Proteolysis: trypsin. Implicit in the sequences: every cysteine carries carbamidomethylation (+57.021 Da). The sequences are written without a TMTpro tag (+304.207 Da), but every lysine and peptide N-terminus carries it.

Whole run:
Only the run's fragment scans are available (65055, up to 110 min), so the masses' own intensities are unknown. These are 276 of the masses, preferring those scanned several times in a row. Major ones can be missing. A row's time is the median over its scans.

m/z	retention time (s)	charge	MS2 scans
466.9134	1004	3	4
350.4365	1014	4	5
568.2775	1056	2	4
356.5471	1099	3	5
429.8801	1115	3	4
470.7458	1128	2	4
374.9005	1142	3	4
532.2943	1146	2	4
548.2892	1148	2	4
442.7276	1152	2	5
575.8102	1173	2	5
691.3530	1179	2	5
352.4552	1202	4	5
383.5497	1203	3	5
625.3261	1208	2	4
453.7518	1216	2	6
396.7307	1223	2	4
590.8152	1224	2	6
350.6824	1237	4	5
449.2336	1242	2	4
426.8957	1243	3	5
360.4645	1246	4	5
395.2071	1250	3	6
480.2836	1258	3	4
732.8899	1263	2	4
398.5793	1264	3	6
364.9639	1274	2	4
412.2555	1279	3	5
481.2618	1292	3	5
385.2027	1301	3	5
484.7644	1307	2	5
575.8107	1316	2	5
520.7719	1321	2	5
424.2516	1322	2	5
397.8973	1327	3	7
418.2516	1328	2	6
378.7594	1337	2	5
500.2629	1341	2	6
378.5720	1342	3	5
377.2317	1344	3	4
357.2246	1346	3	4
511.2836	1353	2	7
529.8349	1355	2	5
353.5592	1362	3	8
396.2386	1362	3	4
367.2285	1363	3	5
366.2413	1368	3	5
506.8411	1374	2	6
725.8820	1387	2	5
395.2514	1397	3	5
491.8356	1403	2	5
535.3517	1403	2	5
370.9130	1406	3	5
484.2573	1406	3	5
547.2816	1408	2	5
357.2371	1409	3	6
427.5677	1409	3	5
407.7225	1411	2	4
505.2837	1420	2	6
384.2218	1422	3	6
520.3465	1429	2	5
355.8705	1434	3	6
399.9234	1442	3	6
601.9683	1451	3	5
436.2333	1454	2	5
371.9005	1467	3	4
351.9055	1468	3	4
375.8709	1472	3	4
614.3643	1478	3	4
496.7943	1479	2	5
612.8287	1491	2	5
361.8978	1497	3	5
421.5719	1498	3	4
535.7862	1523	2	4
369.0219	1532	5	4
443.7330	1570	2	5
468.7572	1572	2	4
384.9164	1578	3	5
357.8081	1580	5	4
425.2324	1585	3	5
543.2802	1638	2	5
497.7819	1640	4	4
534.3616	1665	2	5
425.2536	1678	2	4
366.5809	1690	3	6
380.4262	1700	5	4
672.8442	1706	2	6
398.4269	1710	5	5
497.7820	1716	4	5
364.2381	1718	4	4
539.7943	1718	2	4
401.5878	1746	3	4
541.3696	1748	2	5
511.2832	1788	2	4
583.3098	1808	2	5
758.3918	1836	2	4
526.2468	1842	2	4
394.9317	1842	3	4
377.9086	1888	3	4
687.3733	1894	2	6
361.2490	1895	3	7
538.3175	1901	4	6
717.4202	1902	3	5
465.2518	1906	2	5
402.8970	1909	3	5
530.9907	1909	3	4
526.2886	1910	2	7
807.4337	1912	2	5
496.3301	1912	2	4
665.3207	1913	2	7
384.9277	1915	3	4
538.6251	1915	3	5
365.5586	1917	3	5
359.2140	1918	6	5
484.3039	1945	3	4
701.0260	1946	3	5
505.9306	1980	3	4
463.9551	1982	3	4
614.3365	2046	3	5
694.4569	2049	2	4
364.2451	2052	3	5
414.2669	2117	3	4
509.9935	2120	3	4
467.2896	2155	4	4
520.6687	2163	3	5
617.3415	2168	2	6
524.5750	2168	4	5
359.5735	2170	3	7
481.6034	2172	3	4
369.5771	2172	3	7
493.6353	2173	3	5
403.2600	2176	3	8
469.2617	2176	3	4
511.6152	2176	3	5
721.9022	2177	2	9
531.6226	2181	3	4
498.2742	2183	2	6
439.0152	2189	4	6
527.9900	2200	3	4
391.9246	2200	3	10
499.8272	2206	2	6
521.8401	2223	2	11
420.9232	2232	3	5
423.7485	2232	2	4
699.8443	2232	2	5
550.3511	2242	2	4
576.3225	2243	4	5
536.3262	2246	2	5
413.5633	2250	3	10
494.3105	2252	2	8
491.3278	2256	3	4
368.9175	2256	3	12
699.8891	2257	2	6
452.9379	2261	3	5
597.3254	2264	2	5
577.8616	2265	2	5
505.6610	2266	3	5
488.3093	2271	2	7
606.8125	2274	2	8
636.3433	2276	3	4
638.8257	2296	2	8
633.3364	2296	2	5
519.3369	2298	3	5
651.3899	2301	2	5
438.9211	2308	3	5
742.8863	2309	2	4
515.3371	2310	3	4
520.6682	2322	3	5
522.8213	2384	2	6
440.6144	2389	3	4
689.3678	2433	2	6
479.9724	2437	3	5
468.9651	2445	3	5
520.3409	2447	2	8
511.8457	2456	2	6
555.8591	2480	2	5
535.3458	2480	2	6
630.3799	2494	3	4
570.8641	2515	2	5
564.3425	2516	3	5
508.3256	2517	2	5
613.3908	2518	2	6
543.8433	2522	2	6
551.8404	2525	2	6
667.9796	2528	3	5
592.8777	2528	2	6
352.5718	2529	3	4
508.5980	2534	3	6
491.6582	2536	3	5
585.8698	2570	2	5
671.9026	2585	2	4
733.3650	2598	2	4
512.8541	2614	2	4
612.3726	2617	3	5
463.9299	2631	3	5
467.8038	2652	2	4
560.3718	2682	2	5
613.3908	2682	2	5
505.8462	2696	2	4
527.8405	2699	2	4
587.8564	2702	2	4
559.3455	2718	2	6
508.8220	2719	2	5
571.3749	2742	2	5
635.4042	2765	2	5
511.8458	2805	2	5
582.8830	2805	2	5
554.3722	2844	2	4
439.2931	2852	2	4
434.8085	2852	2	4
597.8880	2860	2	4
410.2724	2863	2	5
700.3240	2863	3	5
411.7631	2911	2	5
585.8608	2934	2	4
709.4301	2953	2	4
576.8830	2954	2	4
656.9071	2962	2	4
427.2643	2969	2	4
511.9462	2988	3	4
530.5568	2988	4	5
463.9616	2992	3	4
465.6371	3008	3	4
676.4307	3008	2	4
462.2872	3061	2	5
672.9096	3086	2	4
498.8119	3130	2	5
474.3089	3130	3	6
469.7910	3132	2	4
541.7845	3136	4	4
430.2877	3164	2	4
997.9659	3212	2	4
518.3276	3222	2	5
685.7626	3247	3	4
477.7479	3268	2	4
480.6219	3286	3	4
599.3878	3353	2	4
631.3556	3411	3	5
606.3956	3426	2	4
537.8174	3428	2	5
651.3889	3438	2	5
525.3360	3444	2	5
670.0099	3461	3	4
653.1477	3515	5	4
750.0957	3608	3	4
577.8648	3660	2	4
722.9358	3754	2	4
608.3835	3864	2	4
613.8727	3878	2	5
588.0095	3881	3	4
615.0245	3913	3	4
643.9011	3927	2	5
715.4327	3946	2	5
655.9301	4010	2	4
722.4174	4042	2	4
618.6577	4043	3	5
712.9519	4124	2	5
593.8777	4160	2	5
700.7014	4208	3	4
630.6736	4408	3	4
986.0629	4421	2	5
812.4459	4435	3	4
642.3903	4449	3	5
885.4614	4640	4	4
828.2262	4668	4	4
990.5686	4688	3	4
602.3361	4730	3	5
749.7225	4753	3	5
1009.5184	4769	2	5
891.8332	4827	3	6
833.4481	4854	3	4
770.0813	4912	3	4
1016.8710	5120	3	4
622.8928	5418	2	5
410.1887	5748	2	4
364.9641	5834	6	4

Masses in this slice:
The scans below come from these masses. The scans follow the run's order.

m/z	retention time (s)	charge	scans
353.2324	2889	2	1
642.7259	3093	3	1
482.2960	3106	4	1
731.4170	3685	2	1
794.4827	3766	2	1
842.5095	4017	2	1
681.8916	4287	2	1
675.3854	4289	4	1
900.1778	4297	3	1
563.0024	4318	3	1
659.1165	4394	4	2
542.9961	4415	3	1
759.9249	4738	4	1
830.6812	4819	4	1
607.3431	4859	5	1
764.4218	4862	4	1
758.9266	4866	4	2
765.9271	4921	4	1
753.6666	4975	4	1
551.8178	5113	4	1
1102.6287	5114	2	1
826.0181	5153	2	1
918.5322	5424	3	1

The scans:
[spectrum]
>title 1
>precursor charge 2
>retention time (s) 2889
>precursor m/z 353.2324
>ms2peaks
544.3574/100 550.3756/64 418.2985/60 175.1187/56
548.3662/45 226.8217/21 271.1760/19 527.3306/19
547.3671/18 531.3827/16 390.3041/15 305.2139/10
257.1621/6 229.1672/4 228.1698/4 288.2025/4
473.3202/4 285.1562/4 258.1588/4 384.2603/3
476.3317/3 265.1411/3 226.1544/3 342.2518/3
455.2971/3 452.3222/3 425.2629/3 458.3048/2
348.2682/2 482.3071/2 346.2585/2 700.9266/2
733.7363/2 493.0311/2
Putative IDs: no confident match

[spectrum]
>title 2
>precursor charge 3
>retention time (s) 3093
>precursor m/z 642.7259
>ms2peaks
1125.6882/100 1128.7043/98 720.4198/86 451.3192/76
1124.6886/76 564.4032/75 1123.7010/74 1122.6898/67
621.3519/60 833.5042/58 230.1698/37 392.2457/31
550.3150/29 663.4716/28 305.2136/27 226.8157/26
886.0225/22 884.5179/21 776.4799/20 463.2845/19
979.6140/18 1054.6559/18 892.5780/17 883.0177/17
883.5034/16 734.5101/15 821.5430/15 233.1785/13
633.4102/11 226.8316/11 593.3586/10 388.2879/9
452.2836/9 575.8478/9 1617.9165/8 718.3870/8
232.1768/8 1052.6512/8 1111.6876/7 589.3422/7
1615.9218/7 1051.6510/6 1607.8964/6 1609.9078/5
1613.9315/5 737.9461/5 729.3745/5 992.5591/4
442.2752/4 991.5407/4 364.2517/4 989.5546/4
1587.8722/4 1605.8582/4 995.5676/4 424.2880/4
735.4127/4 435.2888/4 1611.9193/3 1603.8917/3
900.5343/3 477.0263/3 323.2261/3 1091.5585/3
Putative IDs:
1. FHEKPDLK (99%)
Peak identities:
451.3192,y1
564.4032,y2
305.2136,whole tag
776.4799,y4
452.2836,b1
575.8478,b4^2
718.3870,b3
589.3422,b2
737.9461,y7^2
424.2880,a1

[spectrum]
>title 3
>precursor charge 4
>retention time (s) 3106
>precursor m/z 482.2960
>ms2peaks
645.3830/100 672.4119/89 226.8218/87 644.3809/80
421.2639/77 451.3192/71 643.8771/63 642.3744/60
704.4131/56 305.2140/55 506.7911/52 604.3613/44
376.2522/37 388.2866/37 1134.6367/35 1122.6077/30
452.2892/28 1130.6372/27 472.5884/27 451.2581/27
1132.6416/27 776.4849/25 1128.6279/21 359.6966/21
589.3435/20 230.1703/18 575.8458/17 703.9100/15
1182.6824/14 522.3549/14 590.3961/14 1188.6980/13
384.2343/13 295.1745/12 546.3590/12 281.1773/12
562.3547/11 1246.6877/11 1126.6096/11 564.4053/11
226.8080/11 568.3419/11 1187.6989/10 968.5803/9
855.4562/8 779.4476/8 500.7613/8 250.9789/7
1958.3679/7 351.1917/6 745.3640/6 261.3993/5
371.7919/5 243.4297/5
Same neutral mass as scan 2, in a different charge state and at about the same time. The peaks in common include scan 2's b2, b4^2, y1, y2 and y4.
Putative IDs:
1. FHEKPDLK (90%)
Peak identities:
451.3192,y1
305.2140,whole tag
776.4849,y4
359.6966,b3^2
589.3435,b2
575.8458,b4^2
384.2343,b4^3
295.1745,b2^2
564.4053,y2

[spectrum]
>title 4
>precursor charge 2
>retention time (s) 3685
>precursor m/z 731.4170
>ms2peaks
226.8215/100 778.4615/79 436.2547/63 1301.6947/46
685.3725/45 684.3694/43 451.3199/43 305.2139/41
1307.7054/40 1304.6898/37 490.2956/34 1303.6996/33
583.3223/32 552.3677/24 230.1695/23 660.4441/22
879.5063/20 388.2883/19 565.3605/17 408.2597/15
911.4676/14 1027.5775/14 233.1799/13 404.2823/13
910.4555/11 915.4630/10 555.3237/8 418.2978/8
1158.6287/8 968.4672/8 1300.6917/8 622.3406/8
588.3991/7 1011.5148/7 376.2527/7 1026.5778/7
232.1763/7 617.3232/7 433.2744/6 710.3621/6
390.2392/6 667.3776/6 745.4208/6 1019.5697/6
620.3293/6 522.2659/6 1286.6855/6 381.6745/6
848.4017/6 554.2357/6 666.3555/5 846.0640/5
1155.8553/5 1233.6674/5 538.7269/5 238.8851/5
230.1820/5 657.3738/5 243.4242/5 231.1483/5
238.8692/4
Putative IDs:
1. MFTPETK (98%)
Peak identities:
778.4615,y4
436.2547,b1
684.3694,b3
451.3199,y1
305.2139,whole tag
583.3223,b2
552.3677,y2
879.5063,y5
408.2597,a1
555.3237,a2
1011.5148,b6
1026.5778,y6
666.3555,b3-H2O

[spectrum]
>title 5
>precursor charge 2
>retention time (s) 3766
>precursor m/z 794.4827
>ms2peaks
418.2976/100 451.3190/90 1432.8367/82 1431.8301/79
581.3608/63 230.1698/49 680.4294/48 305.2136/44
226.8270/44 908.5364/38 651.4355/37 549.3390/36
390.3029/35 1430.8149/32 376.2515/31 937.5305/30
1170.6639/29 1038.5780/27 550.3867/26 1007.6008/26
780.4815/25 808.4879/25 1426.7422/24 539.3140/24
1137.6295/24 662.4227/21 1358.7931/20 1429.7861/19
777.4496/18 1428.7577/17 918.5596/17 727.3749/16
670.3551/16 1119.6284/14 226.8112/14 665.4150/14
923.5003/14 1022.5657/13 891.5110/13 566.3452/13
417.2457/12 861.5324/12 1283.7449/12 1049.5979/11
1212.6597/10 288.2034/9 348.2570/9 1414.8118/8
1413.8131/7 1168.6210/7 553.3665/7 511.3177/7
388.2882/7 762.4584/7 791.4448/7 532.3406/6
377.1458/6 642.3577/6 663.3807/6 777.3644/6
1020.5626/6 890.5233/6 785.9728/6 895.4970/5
Putative IDs:
1. LYVQETVK (99%)
Peak identities:
418.2976,b1
451.3190,y1
581.3608,b2
680.4294,b3
305.2136,whole tag
908.5364,y5
651.4355,y3
390.3029,a1
937.5305,b5
1170.6639,y7
1038.5780,b6
550.3867,y2
1007.6008,y6
780.4815,y4
808.4879,b4
662.4227,b3-H2O
1119.6284,b7-H2O
891.5110,y5-NH3
553.3665,a2
1020.5626,b6-H2O
890.5233,y5-H2O
785.9728,parent-NH3^2

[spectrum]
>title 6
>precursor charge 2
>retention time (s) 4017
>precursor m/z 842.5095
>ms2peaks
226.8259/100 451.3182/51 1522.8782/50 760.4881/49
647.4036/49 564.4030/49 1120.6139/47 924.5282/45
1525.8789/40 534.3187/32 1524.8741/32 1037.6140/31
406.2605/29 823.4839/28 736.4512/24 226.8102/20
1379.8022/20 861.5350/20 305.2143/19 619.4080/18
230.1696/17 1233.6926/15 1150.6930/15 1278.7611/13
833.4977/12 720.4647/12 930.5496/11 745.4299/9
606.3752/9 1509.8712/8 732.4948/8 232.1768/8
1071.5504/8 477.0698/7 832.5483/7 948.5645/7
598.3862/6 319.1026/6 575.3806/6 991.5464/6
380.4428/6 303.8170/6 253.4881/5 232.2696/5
Putative IDs:
1. TQLLTSGDLK (99%)
Peak identities:
451.3182,y1
760.4881,b4
647.4036,b3
564.4030,y2
1120.6139,b8
924.5282,y6
534.3187,b2
1037.6140,y7
406.2605,b1
823.4839,y5
736.4512,y4
861.5350,b5
305.2143,whole tag
619.4080,a3
1233.6926,b9
1150.6930,y8
1278.7611,y9
833.4977,parent-H2O^2
930.5496,b6-H2O
732.4948,a4
948.5645,b6

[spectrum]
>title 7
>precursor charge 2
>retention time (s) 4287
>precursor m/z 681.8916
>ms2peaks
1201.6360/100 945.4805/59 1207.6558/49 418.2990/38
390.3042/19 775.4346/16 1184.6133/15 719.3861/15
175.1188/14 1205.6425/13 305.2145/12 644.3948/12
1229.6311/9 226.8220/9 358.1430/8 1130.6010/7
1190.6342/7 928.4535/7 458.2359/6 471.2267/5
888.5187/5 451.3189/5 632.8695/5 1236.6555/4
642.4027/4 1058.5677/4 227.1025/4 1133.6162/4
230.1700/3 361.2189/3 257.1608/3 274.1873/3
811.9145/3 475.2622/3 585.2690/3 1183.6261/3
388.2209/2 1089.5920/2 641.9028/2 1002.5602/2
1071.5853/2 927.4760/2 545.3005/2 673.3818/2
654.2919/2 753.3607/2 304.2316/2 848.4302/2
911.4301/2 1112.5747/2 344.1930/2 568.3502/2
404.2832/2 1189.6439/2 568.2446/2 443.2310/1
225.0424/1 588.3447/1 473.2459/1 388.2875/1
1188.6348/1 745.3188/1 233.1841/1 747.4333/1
Putative IDs:
1. LPEMINSVR (99%)
Peak identities:
945.4805,y8
418.2990,b1
390.3042,a1
775.4346,b4
719.3861,y6
175.1188,y1
305.2145,whole tag
644.3948,b3
358.1430,internal PEM
928.4535,y8-NH3
458.2359,y4-NH3
471.2267,internal PEMI
888.5187,b5
227.1025,internal PE
361.2189,y3
257.1608,y2-NH3
274.1873,y2
475.2622,y4
585.2690,internal PEMIN
1089.5920,b7
1002.5602,b6
1071.5853,b7-H2O
927.4760,y8-H2O
673.3818,parent-NH3^2
848.4302,y7
344.1930,y3-NH3
588.3447,y5
473.2459,y8^2

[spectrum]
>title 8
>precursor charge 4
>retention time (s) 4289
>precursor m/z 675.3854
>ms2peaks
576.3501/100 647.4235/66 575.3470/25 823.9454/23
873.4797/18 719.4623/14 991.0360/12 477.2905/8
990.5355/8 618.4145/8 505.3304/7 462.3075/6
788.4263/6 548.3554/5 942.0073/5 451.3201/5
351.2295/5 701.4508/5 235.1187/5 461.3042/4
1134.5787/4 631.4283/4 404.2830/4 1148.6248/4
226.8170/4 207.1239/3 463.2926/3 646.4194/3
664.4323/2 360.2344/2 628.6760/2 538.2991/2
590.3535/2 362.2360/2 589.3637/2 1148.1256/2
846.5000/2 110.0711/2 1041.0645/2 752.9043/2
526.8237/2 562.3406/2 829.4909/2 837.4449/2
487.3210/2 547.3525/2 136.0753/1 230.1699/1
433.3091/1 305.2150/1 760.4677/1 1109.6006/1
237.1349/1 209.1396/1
Putative IDs:
1. VTITPHVAAITRPAEAVEYISR (99%)
Peak identities:
823.9454,y15^2
873.4797,y16^2
719.4623,b4
991.0360,y18^2 13C
477.2905,b6^2
990.5355,y18^2
618.4145,b3
505.3304,b2
788.4263,y14^2
942.0073,y17^2
701.4508,b4-H2O
1134.5787,y10
404.2830,b1
1148.6248,y21^2 13C
538.2991,y4
1148.1256,y21^2
110.0711,immonium H
1041.0645,y19^2
752.9043,y13^2
526.8237,b7^2
562.3406,b8^2
837.4449,y7
487.3210,b2-H2O
136.0753,immonium Y
305.2150,whole tag

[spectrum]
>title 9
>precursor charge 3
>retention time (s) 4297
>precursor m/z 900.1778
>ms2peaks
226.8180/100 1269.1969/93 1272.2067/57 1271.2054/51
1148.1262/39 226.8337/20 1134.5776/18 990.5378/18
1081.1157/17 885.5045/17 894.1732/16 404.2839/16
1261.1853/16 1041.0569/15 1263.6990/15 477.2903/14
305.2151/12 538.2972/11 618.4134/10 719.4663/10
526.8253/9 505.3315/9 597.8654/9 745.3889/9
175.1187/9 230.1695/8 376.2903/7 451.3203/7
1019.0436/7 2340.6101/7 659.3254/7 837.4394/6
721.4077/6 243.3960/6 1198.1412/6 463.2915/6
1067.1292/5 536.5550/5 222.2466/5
The same neutral mass as scan 8, in a different charge state and at about the same time. Shared peaks include scan 8's b6^2, b7^2, y4, y7, y10, y18^2, y19^2 and y21^2.
Putative IDs:
1. VTITPHVAAITRPAEAVEYISR (99%)
Peak identities:
1148.1262,y21^2
1134.5776,y10
990.5378,y18^2
1081.1157,b18^2
894.1732,parent-H2O^3
404.2839,b1
1041.0569,y19^2
477.2903,b6^2
305.2151,whole tag
538.2972,y4
618.4134,b3
719.4663,b4
526.8253,b7^2
505.3315,b2
597.8654,b9^2
175.1187,y1
376.2903,a1
837.4394,y7

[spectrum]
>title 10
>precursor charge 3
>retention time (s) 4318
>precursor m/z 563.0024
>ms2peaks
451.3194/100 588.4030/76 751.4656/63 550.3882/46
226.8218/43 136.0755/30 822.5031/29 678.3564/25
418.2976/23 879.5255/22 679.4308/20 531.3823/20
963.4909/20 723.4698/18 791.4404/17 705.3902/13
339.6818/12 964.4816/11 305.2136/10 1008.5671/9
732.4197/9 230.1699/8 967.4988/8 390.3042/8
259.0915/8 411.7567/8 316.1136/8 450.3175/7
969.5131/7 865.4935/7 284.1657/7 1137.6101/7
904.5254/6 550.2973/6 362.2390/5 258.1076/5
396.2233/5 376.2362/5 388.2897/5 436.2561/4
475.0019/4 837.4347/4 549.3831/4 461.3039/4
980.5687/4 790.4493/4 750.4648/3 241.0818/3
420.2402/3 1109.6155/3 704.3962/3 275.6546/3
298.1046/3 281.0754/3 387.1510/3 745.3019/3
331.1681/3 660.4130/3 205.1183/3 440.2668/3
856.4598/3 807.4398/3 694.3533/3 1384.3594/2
Putative IDs:
1. LLGYAGEEVK (99%)
Peak identities:
451.3194,y1
588.4030,b3
751.4656,b4
550.3882,y2
136.0755,immonium Y
822.5031,b5
418.2976,b1
879.5255,b6
679.4308,y3
531.3823,b2
723.4698,a4
791.4404,y4-NH3
305.2136,whole tag
1008.5671,b7
390.3042,a1
259.0915,internal EE
316.1136,internal GEE
865.4935,y5
1137.6101,b8
550.2973,y7^2
258.1076,internal AGE
396.2233,y4-NH3^2
980.5687,a7
241.0818,internal EE-H2O
1109.6155,a8
298.1046,internal GEE-H2O
387.1510,internal AGEE

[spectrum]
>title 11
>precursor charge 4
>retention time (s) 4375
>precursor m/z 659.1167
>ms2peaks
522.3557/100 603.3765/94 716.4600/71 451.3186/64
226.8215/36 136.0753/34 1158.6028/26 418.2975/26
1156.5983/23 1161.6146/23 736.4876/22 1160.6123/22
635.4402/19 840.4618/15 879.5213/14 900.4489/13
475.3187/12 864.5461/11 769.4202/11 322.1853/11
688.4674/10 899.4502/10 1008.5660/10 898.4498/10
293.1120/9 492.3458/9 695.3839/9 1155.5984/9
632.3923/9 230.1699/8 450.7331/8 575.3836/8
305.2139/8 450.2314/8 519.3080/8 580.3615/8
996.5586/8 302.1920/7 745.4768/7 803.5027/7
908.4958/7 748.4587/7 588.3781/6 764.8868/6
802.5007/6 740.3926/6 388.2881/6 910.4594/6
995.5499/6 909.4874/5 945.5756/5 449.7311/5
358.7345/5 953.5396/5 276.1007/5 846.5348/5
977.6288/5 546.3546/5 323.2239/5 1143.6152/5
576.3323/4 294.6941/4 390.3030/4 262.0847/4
Putative IDs:
1. IGQIYEGTTNM[+15.9949]QLQTIAK (99%)
Peak identities:
522.3557,y2
603.3765,b3
716.4600,b4
451.3186,y1
136.0753,immonium Y
418.2975,b1
736.4876,y4
635.4402,y3
879.5213,b5
475.3187,b2
864.5461,y5
688.4674,a4
1008.5660,b6
293.1120,internal YE
575.3836,a3
305.2139,whole tag
276.1007,internal M[+15.9949]Q
846.5348,y5-H2O
977.6288,y6
390.3030,a1
262.0847,internal NM[+15.9949]

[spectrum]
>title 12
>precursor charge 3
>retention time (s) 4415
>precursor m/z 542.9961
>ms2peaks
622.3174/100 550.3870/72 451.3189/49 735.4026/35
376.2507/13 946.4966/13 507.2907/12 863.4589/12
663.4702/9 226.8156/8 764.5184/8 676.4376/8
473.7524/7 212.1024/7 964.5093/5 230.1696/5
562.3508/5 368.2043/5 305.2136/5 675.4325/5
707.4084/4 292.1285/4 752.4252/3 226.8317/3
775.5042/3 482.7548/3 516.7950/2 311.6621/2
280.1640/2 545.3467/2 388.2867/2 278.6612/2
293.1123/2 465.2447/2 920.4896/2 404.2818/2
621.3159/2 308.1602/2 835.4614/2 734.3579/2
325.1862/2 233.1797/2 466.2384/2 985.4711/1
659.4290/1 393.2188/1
Putative IDs:
1. AMDLQTIVK (99%)
Peak identities:
622.3174,b3
550.3870,y2
451.3189,y1
735.4026,b4
376.2507,b1
946.4966,b6-H2O
507.2907,b2
863.4589,b5
663.4702,y3
764.5184,y4
964.5093,b6
305.2136,whole tag
707.4084,a4
835.4614,a5

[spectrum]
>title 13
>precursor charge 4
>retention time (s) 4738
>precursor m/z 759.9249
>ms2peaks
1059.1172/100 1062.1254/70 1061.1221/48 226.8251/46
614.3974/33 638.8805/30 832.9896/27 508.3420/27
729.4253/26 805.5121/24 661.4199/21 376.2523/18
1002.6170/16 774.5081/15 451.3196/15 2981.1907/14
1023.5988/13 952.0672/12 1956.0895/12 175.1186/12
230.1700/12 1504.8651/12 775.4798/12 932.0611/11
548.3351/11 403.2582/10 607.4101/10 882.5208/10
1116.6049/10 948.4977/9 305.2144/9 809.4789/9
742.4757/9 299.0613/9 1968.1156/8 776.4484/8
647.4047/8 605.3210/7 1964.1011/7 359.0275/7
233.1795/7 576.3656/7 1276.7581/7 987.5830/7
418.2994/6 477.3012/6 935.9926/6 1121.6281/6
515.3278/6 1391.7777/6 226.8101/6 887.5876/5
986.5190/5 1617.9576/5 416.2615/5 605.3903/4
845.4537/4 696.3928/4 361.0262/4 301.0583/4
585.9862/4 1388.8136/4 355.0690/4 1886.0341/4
Putative IDs:
1. LGTAEGDAW[+3.9949]NKDTFIPTVGK (85%)
Peak identities:
508.3420,y2
805.5121,y5
451.3196,y1
403.2582,y5^2
607.4101,y3
1116.6049,b15^2
948.4977,b7
305.2144,whole tag
776.4484,b5
647.4047,b4
576.3656,b3
418.2994,b1
935.9926,b12^2
986.5190,b13^2

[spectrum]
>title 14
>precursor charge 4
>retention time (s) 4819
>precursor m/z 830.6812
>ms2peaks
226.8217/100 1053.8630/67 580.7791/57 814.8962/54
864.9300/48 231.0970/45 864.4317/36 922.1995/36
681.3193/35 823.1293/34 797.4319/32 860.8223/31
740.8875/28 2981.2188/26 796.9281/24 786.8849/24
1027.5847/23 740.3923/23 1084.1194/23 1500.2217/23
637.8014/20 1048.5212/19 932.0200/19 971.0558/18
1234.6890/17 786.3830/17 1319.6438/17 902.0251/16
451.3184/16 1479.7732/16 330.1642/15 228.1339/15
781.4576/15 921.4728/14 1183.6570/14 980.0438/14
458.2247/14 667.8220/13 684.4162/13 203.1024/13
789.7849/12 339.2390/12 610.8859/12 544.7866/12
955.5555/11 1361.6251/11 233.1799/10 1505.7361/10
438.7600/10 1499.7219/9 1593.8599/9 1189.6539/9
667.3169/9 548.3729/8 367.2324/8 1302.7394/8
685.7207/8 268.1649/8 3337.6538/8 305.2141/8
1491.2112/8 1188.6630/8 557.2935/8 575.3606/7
Putative IDs:
1. YRYEEDNSPLGVIGSFTYTEKSR (90%)
Peak identities:
580.7791,b6^2
814.8962,b11^2
864.9300,b12^2 13C
864.4317,b12^2
681.3193,b8^2
797.4319,y11^2 13C
740.8875,y10^2 13C
796.9281,y11^2
786.8849,b10^2 13C
740.3923,y10^2
637.8014,b7^2
786.3830,b10^2
1479.7732,y10
980.0438,y15^2
1361.6251,b8
367.2324,internal PLGV
268.1649,internal PLG
305.2141,whole tag
1188.6630,y7

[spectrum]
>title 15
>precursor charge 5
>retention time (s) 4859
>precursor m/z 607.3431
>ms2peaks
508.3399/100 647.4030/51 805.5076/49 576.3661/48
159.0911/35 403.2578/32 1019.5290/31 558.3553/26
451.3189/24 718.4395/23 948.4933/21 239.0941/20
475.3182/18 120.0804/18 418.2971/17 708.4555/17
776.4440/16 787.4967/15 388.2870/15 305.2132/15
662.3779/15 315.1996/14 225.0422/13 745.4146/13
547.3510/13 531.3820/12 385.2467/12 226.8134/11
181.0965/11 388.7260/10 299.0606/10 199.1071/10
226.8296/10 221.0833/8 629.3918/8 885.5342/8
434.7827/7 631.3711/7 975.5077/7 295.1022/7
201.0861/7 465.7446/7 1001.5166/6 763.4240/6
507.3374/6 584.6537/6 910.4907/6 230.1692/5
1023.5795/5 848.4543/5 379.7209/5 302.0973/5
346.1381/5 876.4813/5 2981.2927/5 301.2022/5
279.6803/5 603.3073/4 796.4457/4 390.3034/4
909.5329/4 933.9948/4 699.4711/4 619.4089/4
Relative to scan 13, this peptide measures about 3.99 Da lighter. Recurring here: that scan's b3, b4, b5, b7, y1, y2, y5 and y5^2. Shifted by that mass, divided by the ion's charge: scan 13's b12^2 to 933.9948.
Putative IDs:
1. LGTAEGDAWNKDTFIPTVGK (99%)
Peak identities:
508.3399,y2
647.4030,b4
805.5076,y5
576.3661,b3
159.0911,immonium W
403.2578,y5^2
1019.5290,b8
558.3553,b3-H2O
451.3189,y1
948.4933,b7
475.3182,b2
120.0804,immonium F
418.2971,b1
708.4555,y4
776.4440,b5
787.4967,y5-H2O
305.2132,whole tag
662.3779,internal NKD
547.3510,internal NK
181.0965,internal PT-H2O
199.1071,internal PT
629.3918,b4-H2O
975.5077,b13-H2O^2
201.0861,internal AE
1001.5166,b8-H2O
763.4240,internal NKDT
848.4543,internal WNKD
302.0973,internal EGD
876.4813,b11^2
796.4457,internal KDTF
390.3034,a1
933.9948,b12^2
619.4089,a4

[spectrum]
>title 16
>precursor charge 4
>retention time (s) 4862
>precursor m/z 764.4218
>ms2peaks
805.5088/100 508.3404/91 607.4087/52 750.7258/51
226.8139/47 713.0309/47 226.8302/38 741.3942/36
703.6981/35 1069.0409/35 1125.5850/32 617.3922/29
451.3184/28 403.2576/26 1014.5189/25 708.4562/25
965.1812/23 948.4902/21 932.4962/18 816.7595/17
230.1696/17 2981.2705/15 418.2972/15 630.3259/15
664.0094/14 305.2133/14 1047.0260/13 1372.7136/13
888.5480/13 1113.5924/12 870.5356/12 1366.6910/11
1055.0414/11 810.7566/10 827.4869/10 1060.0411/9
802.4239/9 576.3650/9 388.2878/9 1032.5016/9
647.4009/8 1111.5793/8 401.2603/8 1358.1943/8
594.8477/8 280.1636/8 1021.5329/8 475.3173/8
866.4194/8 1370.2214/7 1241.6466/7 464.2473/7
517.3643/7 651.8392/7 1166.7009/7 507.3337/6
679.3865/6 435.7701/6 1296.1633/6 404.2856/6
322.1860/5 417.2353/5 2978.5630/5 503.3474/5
Compared with scan 15, the neutral mass is about 21.98 Da heavier. Shared peaks include that scan's b3, b4, b7, y1, y2, y4, y5 and y5^2.
Putative IDs:
1. LGTAEGDAWNKDTFIPTVGK and a sodium ion in place of a proton (+21.982 Da), position not fixed by the fragments (90%)
Peak identities:
805.5088,y5
508.3404,y2
607.4087,y3
1069.0409,b14^2
1125.5850,b15^2
451.3184,y1
403.2576,y5^2
708.4562,y4
948.4902,b7
418.2972,b1
305.2133,whole tag
1060.0411,b14-H2O^2
576.3650,b3
647.4009,b4
475.3173,b2
1166.7009,y8
679.3865,y12^3

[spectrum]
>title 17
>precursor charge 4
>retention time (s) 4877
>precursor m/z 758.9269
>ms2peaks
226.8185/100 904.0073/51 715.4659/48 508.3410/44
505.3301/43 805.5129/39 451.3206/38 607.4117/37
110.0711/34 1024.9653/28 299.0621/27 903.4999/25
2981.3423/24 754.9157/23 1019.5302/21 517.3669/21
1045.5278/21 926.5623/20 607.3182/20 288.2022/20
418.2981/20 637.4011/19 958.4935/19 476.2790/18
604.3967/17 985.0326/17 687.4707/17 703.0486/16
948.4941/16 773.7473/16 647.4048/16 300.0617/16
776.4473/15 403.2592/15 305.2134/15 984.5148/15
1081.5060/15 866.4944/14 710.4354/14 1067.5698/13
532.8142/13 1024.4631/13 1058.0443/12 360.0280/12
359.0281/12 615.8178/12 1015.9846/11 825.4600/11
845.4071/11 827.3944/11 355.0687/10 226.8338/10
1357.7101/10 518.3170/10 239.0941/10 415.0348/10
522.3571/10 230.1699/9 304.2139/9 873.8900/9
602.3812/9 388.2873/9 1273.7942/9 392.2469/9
The same neutral mass as scan 15, in a different charge state and at about the same time. The peaks in common include that scan's b4, b5, b7, b8, y1, y2, y5 and y5^2.
Putative IDs:
1. LGTAEGDAWNKDTFIPTVGK (99%)
Peak identities:
508.3410,y2
805.5129,y5
451.3206,y1
607.4117,y3
1019.5302,b8
418.2981,b1
948.4941,b7
647.4048,b4
776.4473,b5
403.2592,y5^2
305.2134,whole tag
984.5148,b13^2
1058.0443,b14^2

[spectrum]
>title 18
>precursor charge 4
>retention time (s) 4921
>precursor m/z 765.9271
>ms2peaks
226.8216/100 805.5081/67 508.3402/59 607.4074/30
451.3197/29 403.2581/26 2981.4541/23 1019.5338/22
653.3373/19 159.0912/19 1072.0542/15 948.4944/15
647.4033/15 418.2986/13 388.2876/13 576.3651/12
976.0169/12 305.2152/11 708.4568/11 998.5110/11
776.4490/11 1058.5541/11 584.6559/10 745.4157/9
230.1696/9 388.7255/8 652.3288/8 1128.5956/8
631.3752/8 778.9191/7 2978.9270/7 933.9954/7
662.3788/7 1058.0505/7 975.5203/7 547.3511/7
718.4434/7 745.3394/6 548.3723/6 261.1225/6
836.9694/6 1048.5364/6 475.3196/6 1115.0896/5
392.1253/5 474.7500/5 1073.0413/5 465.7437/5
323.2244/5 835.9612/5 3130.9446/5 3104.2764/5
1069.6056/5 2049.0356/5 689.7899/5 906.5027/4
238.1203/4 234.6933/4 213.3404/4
Compared with scan 15, the neutral mass is about 28.00 Da heavier. The peaks in common include that scan's b7, b8, b12^2, y1, y2, y4, y5 and y5^2.
Putative IDs:
1. LGTAEGDAWNKDT[+27.9949]FIPTVGK (90%)
Peak identities:
805.5081,y5
508.3402,y2
607.4074,y3
451.3197,y1
403.2581,y5^2
1019.5338,b8
159.0912,immonium W
1072.0542,b14^2
948.4944,b7
647.4033,b4
418.2986,b1
576.3651,b3
305.2152,whole tag
708.4568,y4
998.5110,b13^2
776.4490,b5
1128.5956,b15^2
933.9954,b12^2
662.3788,internal NKD
547.3511,internal NK
548.3723,a3
475.3196,b2

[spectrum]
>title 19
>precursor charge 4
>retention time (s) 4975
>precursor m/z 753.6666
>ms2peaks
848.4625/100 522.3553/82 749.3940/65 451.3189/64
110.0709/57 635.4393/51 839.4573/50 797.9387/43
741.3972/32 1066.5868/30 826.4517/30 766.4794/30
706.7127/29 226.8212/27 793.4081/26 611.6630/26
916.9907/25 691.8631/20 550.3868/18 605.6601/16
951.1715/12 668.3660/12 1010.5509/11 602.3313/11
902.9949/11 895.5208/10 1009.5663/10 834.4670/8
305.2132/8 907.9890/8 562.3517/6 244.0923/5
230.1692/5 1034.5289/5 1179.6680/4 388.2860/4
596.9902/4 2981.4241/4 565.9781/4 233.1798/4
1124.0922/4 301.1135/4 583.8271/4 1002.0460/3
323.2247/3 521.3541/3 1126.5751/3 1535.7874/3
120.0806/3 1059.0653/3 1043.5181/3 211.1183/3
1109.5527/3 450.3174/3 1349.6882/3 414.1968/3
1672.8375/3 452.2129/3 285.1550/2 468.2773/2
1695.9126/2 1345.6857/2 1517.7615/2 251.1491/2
Putative IDs:
1. SGISFVDRSEVLTHIGNEMLAK (99%)
Peak identities:
848.4625,b13^2
522.3553,y2
749.3940,b18^3
451.3189,y1
110.0709,immonium H
635.4393,y3
839.4573,b13-H2O^2
797.9387,b12^2
741.3972,b11^2
1066.5868,y7
766.4794,y4
611.6630,b14^3
916.9907,b14^2
691.8631,b10^2
668.3660,b16^3
1010.5509,b7
895.5208,b6
1009.5663,y6
305.2132,whole tag
907.9890,b14-H2O^2
562.3517,b3
244.0923,internal NE
1179.6680,y8
301.1135,internal GNE
583.8271,b8^2
1002.0460,b16^2
120.0806,immonium F
1059.0653,b17^2
414.1968,internal IGNE
285.1550,internal IGN
1695.9126,b13
251.1491,internal HI

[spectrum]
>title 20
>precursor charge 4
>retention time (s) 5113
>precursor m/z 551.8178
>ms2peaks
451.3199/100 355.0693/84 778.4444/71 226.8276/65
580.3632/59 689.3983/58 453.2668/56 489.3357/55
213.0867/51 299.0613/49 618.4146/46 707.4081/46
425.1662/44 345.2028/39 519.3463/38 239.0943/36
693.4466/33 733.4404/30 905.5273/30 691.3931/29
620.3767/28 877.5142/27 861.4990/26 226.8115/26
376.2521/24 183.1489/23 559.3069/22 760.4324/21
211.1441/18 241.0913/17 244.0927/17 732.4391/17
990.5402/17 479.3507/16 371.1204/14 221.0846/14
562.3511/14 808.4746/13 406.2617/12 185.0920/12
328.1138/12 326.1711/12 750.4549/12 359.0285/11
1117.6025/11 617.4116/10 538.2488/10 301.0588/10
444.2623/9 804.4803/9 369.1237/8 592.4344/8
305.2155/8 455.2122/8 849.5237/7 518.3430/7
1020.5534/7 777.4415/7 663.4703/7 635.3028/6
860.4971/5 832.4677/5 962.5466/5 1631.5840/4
Putative IDs:
1. ALMSAVPIPDPDLEK (99%)
Peak identities:
451.3199,y1
778.4444,b5
580.3632,y2
689.3983,b4-H2O
453.2668,y5^2
489.3357,b2
213.0867,internal PD
707.4081,b4
425.1662,internal PDPD
693.4466,y3
905.5273,y5
620.3767,b3
877.5142,b6
376.2521,b1
183.1489,internal PI-CO
559.3069,y7^2
760.4324,b5-H2O
211.1441,internal PI
562.3511,y2-H2O
808.4746,y4
185.0920,internal PD-CO
328.1138,internal DPD
326.1711,internal IPD
750.4549,a5
1117.6025,y7
538.2488,internal PDPDL
444.2623,y5-H2O^2
305.2155,whole tag
455.2122,internal PDLE
849.5237,a6
1020.5534,y6
635.3028,internal PIPDPD

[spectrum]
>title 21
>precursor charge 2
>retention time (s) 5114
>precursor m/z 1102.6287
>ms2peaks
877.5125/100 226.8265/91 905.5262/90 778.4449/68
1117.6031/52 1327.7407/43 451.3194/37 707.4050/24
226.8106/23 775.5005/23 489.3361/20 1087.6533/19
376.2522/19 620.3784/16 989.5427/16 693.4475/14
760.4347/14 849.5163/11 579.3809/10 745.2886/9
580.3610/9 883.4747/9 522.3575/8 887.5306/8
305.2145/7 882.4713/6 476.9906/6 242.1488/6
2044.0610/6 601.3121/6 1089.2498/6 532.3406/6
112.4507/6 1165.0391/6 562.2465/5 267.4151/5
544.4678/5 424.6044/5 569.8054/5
The same neutral mass as scan 20, at another charge and at about the same time. The peaks in common include that scan's b4, b5, b6, y1, y2, y3, y5 and y7.
Putative IDs:
1. ALMSAVPIPDPDLEK (99%)
Peak identities:
877.5125,b6
905.5262,y5
778.4449,b5
1117.6031,y7
1327.7407,y9
451.3194,y1
707.4050,b4
489.3361,b2
1087.6533,b8
376.2522,b1
620.3784,b3
693.4475,y3
760.4347,b5-H2O
849.5163,a6
580.3610,y2
305.2145,whole tag

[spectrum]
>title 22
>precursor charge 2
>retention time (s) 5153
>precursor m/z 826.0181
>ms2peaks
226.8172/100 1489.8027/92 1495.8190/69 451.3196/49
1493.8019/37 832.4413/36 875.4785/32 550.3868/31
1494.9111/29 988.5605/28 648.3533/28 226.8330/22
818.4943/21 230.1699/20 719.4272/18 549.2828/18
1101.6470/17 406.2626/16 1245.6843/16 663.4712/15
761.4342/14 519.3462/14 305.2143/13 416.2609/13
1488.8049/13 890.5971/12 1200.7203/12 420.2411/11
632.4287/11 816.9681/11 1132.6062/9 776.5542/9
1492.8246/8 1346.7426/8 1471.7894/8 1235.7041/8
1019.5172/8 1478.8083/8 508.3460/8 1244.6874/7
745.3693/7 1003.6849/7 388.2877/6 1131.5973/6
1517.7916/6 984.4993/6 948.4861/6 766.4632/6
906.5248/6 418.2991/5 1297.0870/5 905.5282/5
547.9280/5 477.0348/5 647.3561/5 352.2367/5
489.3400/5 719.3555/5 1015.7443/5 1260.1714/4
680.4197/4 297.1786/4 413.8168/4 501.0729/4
Putative IDs:
1. DEVLNLLVK (99%)
Peak identities:
451.3196,y1
875.4785,b5
550.3868,y2
988.5605,b6
648.3533,b3
549.2828,b2
1101.6470,b7
663.4712,y3
761.4342,b4
305.2143,whole tag
890.5971,y5
1200.7203,b8
420.2411,b1
776.5542,y4
1003.6849,y6
Likely interfering peptide: TLLADSLSELAGR (2+), giving y4 416.2609, b2 519.3462, b3 632.4287, b5 818.4943, b6 905.5282, y11 1131.5973, y12 1244.6874

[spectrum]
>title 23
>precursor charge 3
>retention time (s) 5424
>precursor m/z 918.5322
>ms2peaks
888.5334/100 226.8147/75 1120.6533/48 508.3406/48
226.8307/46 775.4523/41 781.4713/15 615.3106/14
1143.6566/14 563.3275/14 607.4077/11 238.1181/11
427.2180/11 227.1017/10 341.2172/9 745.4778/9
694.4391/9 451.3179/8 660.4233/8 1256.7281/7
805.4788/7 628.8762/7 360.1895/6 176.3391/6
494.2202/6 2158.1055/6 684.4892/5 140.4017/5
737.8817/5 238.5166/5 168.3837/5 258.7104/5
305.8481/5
Putative IDs: not identified

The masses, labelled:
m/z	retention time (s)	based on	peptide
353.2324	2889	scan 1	unlabelled
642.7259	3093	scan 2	FHEKPDLK
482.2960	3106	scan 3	FHEKPDLK
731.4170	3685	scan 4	MFTPETK
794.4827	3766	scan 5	LYVQETVK
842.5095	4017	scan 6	TQLLTSGDLK
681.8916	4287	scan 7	LPEMINSVR
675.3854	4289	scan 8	VTITPHVAAITRPAEAVEYISR
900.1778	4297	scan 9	VTITPHVAAITRPAEAVEYISR
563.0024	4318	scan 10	LLGYAGEEVK
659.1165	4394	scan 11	IGQIYEGTTNM[+15.9949]QLQTIAK
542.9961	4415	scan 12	AMDLQTIVK
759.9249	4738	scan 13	LGTAEGDAW[+3.9949]NKDTFIPTVGK
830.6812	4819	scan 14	YRYEEDNSPLGVIGSFTYTEKSR
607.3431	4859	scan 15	LGTAEGDAWNKDTFIPTVGK
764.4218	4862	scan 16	LGTAEGDAWNKDTFIPTVGK with a sodium ion in place of a proton (+21.982 Da) (unlocalised)
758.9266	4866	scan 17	LGTAEGDAWNKDTFIPTVGK
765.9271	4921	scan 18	LGTAEGDAWNKDT[+27.9949]FIPTVGK
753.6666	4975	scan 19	SGISFVDRSEVLTHIGNEMLAK
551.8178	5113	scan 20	ALMSAVPIPDPDLEK
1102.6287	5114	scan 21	ALMSAVPIPDPDLEK
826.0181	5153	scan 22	DEVLNLLVK
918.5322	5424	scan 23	unlabelled